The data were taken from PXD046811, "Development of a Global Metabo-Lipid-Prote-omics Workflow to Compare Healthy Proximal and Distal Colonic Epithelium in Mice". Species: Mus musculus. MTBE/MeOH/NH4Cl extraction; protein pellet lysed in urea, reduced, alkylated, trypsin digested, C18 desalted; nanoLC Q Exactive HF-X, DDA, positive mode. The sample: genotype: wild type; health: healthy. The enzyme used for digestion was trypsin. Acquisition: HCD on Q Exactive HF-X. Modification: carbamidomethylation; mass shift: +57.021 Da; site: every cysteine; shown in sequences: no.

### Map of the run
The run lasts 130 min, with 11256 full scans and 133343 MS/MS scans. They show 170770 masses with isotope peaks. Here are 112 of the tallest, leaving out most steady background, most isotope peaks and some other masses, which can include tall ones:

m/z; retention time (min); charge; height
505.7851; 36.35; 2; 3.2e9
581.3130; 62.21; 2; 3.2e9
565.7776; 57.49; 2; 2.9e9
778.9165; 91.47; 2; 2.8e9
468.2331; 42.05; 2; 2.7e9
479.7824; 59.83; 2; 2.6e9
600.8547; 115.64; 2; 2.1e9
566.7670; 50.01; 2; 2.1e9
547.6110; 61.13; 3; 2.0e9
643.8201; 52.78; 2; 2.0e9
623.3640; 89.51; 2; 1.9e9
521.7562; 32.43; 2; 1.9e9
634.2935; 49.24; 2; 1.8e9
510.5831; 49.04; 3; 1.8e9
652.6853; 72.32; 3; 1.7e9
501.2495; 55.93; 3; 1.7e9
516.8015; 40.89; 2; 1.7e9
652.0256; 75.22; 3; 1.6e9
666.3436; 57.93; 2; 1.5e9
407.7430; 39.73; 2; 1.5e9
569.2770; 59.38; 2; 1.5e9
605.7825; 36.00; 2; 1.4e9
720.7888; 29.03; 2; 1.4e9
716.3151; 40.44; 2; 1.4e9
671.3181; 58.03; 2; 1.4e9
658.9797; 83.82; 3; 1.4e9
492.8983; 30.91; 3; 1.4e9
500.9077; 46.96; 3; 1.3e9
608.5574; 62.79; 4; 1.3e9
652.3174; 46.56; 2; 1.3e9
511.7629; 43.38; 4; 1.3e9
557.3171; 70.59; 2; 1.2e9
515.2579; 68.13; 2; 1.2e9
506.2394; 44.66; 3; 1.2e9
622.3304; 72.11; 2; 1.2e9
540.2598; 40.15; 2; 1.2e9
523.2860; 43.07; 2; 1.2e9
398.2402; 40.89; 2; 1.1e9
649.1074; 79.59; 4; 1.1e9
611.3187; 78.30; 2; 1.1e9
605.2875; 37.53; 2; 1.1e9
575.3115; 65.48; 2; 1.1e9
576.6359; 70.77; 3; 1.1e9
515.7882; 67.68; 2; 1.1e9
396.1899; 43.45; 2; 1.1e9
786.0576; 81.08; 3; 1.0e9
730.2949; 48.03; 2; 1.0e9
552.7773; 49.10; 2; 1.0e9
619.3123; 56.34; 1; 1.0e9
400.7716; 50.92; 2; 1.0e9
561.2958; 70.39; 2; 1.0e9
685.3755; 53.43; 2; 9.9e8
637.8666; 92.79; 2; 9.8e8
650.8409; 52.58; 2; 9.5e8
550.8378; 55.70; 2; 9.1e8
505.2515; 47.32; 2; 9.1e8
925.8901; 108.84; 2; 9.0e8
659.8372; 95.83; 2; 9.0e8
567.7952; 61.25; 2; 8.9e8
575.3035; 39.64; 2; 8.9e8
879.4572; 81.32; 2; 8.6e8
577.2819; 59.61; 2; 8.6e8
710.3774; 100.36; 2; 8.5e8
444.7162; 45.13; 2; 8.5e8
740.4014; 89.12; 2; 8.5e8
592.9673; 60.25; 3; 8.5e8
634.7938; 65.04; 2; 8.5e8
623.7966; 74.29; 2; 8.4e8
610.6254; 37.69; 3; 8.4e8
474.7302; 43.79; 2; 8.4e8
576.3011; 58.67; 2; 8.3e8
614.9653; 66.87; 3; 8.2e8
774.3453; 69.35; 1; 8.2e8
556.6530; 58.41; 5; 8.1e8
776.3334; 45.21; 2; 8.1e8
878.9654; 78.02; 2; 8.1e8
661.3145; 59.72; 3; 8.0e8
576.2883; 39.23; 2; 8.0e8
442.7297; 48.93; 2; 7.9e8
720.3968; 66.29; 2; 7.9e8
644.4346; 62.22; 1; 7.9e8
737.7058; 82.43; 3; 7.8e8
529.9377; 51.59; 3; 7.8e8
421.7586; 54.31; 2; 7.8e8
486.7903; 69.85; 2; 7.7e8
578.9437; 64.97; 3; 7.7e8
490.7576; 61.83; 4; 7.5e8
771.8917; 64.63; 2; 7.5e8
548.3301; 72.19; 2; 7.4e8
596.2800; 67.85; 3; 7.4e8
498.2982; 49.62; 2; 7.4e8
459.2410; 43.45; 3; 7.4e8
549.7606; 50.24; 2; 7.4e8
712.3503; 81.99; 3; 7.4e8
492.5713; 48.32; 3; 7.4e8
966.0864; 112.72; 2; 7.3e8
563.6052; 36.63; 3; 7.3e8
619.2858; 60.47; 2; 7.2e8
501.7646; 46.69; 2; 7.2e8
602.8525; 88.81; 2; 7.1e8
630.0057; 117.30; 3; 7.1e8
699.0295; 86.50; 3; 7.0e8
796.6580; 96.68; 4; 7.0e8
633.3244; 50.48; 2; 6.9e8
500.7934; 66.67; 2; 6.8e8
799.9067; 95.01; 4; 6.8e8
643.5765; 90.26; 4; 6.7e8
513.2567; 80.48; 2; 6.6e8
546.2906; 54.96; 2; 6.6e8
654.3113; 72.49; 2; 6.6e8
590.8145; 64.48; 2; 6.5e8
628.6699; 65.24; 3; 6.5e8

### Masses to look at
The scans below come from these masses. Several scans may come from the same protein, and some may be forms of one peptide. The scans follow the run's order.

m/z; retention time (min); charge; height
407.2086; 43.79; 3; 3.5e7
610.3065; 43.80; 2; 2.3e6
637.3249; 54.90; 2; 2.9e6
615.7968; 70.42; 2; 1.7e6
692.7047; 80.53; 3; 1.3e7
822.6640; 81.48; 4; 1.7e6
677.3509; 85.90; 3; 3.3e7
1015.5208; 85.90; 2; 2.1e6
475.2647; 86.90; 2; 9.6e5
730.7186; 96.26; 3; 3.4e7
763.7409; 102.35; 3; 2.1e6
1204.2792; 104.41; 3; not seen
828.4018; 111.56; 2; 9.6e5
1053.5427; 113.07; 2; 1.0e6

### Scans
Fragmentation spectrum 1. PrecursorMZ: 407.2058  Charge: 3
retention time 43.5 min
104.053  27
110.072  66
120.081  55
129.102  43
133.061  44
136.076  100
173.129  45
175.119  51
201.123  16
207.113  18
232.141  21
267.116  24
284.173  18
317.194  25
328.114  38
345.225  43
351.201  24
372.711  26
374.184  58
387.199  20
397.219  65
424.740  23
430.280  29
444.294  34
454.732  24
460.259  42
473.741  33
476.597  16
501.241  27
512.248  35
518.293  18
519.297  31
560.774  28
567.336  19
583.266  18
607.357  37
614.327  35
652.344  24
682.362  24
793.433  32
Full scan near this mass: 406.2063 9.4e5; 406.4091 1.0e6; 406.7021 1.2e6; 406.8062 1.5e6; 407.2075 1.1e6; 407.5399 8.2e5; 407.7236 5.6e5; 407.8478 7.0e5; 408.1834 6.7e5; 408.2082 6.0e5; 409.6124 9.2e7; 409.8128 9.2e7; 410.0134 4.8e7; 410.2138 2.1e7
Annotated peaks: 110.072 immonium H | 175.119 y1 | 284.173 y5^2+ | 317.194 y3 | 328.114 PDD internal | 374.184 y10^3+ | 397.219 y7^2+ | 430.280 y4 | 454.732 y8^2+ | 512.248 y9^2+ | 560.774 y10^2+ | 567.336 y5 | 793.433 y7
Assignment: VPDDPEHLAAR (0.99)
Protein: Lambda-crystallin homolog (Cryl1, Q99KP3)

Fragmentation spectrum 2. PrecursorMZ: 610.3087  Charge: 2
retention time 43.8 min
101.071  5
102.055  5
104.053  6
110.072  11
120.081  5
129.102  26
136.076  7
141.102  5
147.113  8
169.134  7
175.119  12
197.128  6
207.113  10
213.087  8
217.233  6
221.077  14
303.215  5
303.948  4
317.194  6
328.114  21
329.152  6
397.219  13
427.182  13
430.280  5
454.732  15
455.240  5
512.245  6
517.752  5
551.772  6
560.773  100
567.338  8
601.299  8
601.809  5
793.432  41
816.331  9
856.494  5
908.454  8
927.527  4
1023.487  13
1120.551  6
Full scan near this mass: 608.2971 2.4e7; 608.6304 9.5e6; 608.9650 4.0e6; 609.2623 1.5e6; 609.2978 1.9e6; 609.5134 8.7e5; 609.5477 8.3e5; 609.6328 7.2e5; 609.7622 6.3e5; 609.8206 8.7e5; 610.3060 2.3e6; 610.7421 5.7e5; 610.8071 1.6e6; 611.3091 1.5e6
The same neutral mass as scan 1, at another charge and at about the same time. Shared peaks include scan 1's y3, y4, y5, y7, y7^2+, y8^2+, y9^2+ and y10^2+.
Annotated peaks: 102.055 immonium E | 110.072 immonium H | 169.134 a2 | 175.119 y1 | 197.128 b2 | 213.087 PD internal | 317.194 y3 | 328.114 PDD internal | 397.219 y7^2+ | 427.182 b4 | 430.280 y4 | 454.732 y8^2+ | 512.245 y9^2+ | 551.772 y10-H2O^2+ | 560.773 y10^2+ | 567.338 y5 | 601.299 p-H2O^2+ | 793.432 y7 | 908.454 y8 | 1023.487 y9 | 1120.551 y10
Assignment: VPDDPEHLAAR (0.99)
Protein: Lambda-crystallin homolog (Cryl1, Q99KP3)

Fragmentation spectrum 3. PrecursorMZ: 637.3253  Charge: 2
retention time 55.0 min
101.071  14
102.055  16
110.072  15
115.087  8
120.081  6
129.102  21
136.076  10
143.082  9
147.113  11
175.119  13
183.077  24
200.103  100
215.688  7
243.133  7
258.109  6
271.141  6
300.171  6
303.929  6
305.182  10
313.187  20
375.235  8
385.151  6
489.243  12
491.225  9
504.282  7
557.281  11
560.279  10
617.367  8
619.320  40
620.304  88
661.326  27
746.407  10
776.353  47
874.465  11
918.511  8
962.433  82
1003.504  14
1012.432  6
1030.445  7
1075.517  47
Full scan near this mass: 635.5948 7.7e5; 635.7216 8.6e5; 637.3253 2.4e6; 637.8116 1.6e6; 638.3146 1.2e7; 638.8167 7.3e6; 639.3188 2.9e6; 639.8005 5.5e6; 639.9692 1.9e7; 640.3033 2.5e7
Annotated peaks: 101.071 immonium Q | 102.055 immonium E | 115.087 a2 | 143.082 b2 | 175.119 y1 | 271.141 b3 | 375.235 y3 | 504.282 y4 | 557.281 y9-H2O^2+ | 617.367 y5 | 746.407 y6 | 874.465 y7 | 1003.504 y8
Assignment: AAQEQELESLR (0.90)
Protein: Coiled-coil domain-containing protein 22 (Ccdc22, Q9JIG7)

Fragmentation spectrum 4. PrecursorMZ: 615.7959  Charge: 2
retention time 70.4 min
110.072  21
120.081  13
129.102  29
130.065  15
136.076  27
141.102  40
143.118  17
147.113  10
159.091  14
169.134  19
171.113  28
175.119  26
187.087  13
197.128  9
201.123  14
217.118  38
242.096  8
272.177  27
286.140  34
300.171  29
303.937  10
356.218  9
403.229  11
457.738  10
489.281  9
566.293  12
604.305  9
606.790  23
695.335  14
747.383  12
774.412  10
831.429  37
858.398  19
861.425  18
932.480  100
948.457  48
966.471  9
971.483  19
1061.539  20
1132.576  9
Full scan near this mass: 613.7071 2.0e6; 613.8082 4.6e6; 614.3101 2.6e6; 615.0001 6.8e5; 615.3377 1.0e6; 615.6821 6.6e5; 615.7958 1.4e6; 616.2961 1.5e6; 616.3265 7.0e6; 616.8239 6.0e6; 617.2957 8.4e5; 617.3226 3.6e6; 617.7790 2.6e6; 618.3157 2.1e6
Annotated peaks: 136.076 immonium Y | 175.119 y1 | 242.096 b2-H2O | 403.229 y3 | 566.293 y4 | 606.790 p-H2O^2+ | 695.335 y5 | 858.398 y6 | 971.483 y7
Assignment: QMLYEYVER (0.99)
Protein: DNA polymerase delta subunit 3 (Pold3, Q9EQ28)
Further peaks fit a co-eluting peptide: VALSNMNVIDR, 2+, precursor 616.33. Ions: 171.113 b2 | 747.383 y6 | 861.425 y7 | 948.457 y8 | 1061.539 y9 | 1132.576 y10

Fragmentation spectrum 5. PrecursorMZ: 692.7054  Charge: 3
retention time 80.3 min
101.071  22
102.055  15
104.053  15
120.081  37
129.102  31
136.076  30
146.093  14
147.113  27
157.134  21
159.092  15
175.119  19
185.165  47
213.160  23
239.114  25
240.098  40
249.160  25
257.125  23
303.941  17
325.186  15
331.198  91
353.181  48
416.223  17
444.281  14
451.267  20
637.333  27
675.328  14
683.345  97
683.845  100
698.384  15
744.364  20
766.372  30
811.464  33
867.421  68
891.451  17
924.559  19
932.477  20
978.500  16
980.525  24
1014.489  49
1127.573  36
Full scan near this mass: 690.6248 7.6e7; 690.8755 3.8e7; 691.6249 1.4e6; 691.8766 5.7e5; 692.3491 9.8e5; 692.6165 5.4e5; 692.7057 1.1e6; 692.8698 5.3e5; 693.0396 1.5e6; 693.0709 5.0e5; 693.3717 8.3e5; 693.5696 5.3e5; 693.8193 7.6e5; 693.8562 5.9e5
Annotated peaks: 129.102 y1-H2O | 147.113 y1 | 185.165 a2 | 213.160 b2 | 331.198 y3 | 444.281 y4 | 698.384 b6 | 811.464 b7 | 891.451 y8 | 924.559 b8 | 932.477 y17^2+ | 978.500 y9
Assignment: IVDDRVILSSSSSCLLPSK (0.99)
Protein: Lambda-crystallin homolog (Cryl1, Q99KP3)
Further peaks fit a co-eluting peptide: QQLFTEADYLR, 2+, precursor 692.35. Ions: 175.119 y1 | 257.125 b2 | 451.267 y3 | 637.333 y5 | 766.372 y6 | 867.421 y7 | 1014.489 y8 | 1127.573 y9

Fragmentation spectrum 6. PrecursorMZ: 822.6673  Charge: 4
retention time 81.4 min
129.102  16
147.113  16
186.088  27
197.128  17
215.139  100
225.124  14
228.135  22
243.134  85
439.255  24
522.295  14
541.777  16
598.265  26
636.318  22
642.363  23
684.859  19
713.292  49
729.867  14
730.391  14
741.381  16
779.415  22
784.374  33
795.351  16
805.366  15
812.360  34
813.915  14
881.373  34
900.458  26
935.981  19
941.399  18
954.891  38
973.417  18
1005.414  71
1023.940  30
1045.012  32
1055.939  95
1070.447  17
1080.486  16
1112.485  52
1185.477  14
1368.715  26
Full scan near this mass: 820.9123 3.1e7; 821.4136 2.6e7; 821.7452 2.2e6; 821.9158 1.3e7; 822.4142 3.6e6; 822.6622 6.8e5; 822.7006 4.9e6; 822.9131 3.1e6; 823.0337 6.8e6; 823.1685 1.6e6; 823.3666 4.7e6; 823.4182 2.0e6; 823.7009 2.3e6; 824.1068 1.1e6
Annotated peaks: 129.102 y1-H2O | 147.113 y1 | 228.135 b2 | 541.777 b10-H2O^2+ | 684.859 y11^2+ | 900.458 y15^2+ | 935.981 y16^2+ | 1045.012 y18^2+ | 1368.715 y11
Assignment: LNSEGKLEQTVSMATTTQPMTQHLHITYK (0.60)
Protein: Peroxynitrite isomerase THAP4 (Thap4, Q6P3Z3), if the peptide is right

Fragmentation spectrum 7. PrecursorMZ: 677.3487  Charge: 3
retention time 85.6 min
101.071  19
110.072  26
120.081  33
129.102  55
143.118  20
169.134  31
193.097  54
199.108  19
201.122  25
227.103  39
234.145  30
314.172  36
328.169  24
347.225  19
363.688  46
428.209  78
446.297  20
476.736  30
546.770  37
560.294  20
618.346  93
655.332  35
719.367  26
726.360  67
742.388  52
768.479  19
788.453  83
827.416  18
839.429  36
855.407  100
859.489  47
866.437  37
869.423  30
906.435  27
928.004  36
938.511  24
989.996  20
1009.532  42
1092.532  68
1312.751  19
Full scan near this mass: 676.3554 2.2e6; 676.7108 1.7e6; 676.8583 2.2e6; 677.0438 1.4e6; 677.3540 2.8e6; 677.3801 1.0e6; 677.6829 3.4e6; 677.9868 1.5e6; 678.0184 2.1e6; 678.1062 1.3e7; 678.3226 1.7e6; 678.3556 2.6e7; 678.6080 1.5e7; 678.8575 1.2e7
Annotated peaks: 110.072 immonium H | 120.081 immonium F | 546.770 y10^2+ | 719.367 y7 | 742.388 b7 | 866.437 y8 | 938.511 b9 | 1092.532 y10
Assignment: HVLSTFGPVPEFSGATVER (0.90)
Protein: Lambda-crystallin homolog (Cryl1, Q99KP3)

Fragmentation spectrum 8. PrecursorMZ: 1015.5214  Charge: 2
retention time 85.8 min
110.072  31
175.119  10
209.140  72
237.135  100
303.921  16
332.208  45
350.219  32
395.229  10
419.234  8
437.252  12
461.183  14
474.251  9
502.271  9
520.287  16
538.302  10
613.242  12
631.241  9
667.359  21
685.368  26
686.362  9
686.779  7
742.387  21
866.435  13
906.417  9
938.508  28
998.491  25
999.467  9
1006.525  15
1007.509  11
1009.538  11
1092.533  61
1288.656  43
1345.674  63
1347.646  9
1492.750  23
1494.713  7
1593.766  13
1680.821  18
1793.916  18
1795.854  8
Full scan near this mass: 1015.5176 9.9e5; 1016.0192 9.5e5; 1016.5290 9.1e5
The same neutral mass as scan 7, in a different charge state and at about the same time. The peaks in common include scan 7's b7, b9, y8 and y10.
Annotated peaks: 110.072 immonium H | 175.119 y1 | 209.140 a2 | 237.135 b2 | 332.208 b3-H2O | 350.219 b3 | 419.234 b4-H2O | 437.252 b4 | 520.287 b5-H2O | 538.302 b5 | 667.359 b6-H2O | 685.368 b6 | 742.387 b7 | 866.435 y8 | 938.508 b9 | 1006.525 p-H2O^2+ | 1092.533 y10 | 1288.656 y12 | 1345.674 y13 | 1492.750 y14 | 1680.821 y16 | 1793.916 y17
Assignment: HVLSTFGPVPEFSGATVER (0.99)
Protein: Lambda-crystallin homolog (Cryl1, Q99KP3)

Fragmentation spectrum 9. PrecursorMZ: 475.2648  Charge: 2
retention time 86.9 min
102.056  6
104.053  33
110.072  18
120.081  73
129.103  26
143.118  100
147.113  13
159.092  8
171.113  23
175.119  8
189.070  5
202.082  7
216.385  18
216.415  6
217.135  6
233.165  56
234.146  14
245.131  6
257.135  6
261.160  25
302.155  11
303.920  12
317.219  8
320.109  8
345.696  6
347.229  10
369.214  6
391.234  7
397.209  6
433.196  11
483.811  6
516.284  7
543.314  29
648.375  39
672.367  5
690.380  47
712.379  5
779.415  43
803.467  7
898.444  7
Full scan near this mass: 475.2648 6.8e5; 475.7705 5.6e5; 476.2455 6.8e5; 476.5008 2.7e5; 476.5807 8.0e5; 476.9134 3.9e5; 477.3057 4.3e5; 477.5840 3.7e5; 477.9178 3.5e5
Annotated peaks: 104.053 immonium M | 129.103 y1-H2O | 143.118 a2 | 147.113 y1 | 171.113 b2 | 234.146 y2 | 302.155 b3 | 320.109 MGM internal | 347.229 y3 | 433.196 IMGM internal | 648.375 y6 | 779.415 y7
Assignment: GIMGMLISK (0.99)
Protein: DNA polymerase delta subunit 3 (Pold3, Q9EQ28)
Further peaks fit a co-eluting peptide: FLFPEGIK, 2+, precursor 475.77. Ions: 261.160 b2 | 317.219 y3 | 543.314 y5 | 690.380 y6 | 803.467 y7

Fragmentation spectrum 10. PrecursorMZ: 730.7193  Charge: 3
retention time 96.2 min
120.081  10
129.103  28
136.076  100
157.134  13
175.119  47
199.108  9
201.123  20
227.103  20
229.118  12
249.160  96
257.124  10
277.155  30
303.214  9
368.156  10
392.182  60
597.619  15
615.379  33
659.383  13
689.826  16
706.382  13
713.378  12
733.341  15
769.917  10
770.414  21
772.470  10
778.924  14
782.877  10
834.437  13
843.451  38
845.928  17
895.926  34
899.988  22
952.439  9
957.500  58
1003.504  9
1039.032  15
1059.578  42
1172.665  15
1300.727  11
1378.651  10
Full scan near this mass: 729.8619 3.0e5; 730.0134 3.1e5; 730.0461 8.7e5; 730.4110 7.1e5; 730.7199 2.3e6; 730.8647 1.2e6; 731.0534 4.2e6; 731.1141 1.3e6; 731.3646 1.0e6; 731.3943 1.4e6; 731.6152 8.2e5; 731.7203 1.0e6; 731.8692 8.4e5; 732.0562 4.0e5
Annotated peaks: 129.103 y1-H2O | 136.076 immonium Y | 201.123 DI-CO internal | 229.118 DI internal | 249.160 a2 | 257.124 QQ internal | 277.155 b2 | 303.214 y2 | 392.182 b3 | 659.383 y5 | 706.382 y12-NH3^2+ | 769.917 y13-H2O^2+ | 770.414 y13-NH3^2+ | 772.470 y6 | 778.924 y13^2+ | 834.437 y14-H2O^2+ | 843.451 y14^2+ | 899.988 y15^2+ | 957.500 y16^2+ | 1039.032 y17^2+ | 1059.578 y9 | 1172.665 y10 | 1300.727 y11
Assignment: LYDIEQQQITDALENIRK (0.99)
Protein: Lambda-crystallin homolog (Cryl1, Q99KP3)

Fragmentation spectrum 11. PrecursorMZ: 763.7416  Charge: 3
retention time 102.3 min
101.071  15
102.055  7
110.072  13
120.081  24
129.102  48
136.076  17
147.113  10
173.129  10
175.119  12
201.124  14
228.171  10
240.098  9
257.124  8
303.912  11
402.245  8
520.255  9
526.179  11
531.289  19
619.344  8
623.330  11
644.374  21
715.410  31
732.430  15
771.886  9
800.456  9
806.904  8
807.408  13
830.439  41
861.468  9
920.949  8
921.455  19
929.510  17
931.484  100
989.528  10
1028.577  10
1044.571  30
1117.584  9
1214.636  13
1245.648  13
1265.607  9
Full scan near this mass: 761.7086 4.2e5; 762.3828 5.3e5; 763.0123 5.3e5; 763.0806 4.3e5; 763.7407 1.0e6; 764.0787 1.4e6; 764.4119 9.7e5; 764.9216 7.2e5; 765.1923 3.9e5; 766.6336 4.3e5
Annotated peaks: 101.071 immonium Q | 102.055 immonium E | 136.076 immonium Y | 175.119 y1 | 228.171 b2 | 257.124 QQ internal | 402.245 y3 | 531.289 y4 | 619.344 b5 | 623.330 b10^2+ | 644.374 y5 | 715.410 y6 | 732.430 b6 | 830.439 y7 | 861.468 b7 | 931.484 y8 | 989.528 b8 | 1044.571 y9 | 1117.584 b9 | 1245.648 b10
Assignment: VKLYDIEQQQITDALENIR (0.98)
Protein: Lambda-crystallin homolog (Cryl1, Q99KP3)

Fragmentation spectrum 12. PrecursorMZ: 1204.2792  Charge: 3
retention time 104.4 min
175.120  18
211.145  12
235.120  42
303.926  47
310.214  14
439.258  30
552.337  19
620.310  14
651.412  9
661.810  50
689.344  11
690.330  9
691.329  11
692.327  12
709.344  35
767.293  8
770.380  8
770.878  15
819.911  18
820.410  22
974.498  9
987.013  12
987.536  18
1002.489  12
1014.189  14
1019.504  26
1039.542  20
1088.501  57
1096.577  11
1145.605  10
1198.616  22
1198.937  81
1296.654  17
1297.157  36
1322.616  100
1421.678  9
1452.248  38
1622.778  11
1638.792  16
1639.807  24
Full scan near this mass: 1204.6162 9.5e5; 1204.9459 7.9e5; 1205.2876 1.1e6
Annotated peaks: 175.120 y1 | 211.145 PL internal | 235.120 HP internal | 310.214 VPL internal | 439.258 PLVE internal | 552.337 PLVEL internal | 620.310 PPYYV internal | 661.810 y12^2+ | 690.330 y6 | 691.329 b6-H2O | 692.327 b6-NH3 | 709.344 b6 | 770.380 b13^2+ | 770.878 b13^2+ isotope | 819.911 b14^2+ | 820.410 b14^2+ isotope | 974.498 b17^2+ | 987.013 y18^2+ | 1002.489 b9-NH3 | 1019.504 b9 | 1088.501 y10 | 1198.616 p-NH3^3+ | 1296.654 y23^2+ | 1297.157 y23^2+ isotope | 1322.616 y12 | 1421.678 y13 | 1452.248 b26-H2O^2+ | 1638.792 b14 | 1639.807 b14 isotope
Assignment: QCIVAHPVNPPYYVPLVELVPHPETAPATMDR (0.90)
Protein: Lambda-crystallin homolog (Cryl1, Q99KP3)

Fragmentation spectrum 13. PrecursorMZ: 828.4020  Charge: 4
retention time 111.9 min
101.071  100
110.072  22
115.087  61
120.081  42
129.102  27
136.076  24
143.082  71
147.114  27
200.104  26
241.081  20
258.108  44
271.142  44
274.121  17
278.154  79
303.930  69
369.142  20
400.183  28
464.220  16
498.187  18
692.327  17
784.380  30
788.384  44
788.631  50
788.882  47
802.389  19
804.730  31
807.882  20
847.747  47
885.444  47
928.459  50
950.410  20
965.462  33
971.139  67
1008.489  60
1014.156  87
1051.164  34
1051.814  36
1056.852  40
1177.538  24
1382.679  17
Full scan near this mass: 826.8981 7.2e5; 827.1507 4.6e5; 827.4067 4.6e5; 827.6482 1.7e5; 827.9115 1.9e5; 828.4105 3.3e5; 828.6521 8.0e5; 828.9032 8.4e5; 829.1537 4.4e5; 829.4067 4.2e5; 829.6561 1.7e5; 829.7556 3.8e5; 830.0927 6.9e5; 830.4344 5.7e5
Annotated peaks: 101.071 immonium Q | 110.072 immonium H | 115.087 a2 | 129.102 y1-H2O | 143.082 b2 | 147.114 y1 | 200.104 AQ internal | 258.108 QE internal | 271.142 b3 | 278.154 y2 | 400.183 b4 | 464.220 y4 | 692.327 y6 | 804.730 y21^3+ | 807.882 y14^2+ | 847.747 y22^3+ | 885.444 y23^3+ | 928.459 y24^3+ | 950.410 y8 | 971.139 y25^3+ | 1014.156 y26^3+ | 1056.852 y27^3+ | 1177.538 y10
Assignment: AAQEQELESLREQLASVNHNIEEVEADMK (0.99)
Protein: Coiled-coil domain-containing protein 22 (Ccdc22, Q9JIG7)

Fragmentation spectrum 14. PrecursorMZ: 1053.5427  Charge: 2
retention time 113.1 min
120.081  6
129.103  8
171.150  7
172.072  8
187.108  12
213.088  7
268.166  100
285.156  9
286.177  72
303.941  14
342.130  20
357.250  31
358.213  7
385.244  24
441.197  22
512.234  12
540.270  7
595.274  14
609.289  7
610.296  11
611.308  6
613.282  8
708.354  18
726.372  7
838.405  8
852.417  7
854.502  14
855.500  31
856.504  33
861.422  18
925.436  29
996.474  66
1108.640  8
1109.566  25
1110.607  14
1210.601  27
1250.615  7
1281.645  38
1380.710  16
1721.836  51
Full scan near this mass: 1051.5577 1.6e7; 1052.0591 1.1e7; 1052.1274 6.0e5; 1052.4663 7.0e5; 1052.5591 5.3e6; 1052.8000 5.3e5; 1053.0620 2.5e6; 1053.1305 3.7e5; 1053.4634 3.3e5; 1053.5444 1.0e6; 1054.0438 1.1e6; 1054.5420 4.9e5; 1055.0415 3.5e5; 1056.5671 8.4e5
Annotated peaks: 120.081 immonium F | 187.108 b2 | 213.088 PD internal | 268.166 b3-H2O | 286.177 b3 | 342.130 PDE internal | 357.250 a4 | 385.244 b4 | 441.197 VPDE internal | 512.234 PDEVA internal | 610.296 y5 | 613.282 PDEVAT internal | 708.354 b7-H2O | 726.372 b7 | 838.405 y7 | 852.417 y16-H2O^2+ | 861.422 y16^2+ | 925.436 y8 | 996.474 y9 | 1109.566 y10 | 1110.607 b11 | 1210.601 y11 | 1281.645 y12 | 1380.710 y13 | 1721.836 y16
Assignment: VSVVPDEVATIASEVNSFSR (0.99)
Protein: FAD synthase (Flad1, Q8R123)

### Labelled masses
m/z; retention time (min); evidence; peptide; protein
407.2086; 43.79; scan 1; VPDDPEHLAAR; Cryl1
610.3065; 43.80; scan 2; VPDDPEHLAAR; Cryl1
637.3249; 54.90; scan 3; AAQEQELESLR; Ccdc22
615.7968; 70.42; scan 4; QMLYEYVER; Pold3
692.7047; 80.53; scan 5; IVDDRVILSSSSSCLLPSK; Cryl1
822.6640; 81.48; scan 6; LNSEGKLEQTVSMATTTQPMTQHLHITYK (uncertain); Thap4, if the peptide is right
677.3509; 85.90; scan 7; HVLSTFGPVPEFSGATVER; Cryl1
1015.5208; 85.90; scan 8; HVLSTFGPVPEFSGATVER; Cryl1
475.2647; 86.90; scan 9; GIMGMLISK; Pold3
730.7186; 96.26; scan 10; LYDIEQQQITDALENIRK; Cryl1
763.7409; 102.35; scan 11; VKLYDIEQQQITDALENIR; Cryl1
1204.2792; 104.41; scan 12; QCIVAHPVNPPYYVPLVELVPHPETAPATMDR; Cryl1
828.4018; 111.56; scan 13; AAQEQELESLREQLASVNHNIEEVEADMK; Ccdc22
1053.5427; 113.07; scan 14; VSVVPDEVATIASEVNSFSR; Flad1

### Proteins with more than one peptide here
- Scans 1, 2, 5, 7, 8, 10, 11 and 12: 6 peptides of Lambda-crystallin homolog (Cryl1, Q99KP3). These scans cover residues 32-51, 112-130, 140-171, 261-279 and 288-298 of its 319 residues.
- Scans 3 and 13: 2 peptides of Coiled-coil domain-containing protein 22 (Ccdc22, Q9JIG7). These scans cover residues 328-356 of its 627 residues.
- Scans 4 and 9: 2 peptides of DNA polymerase delta subunit 3 (Pold3, Q9EQ28). These scans cover residues 39-47 and 189-197 of its 462 residues.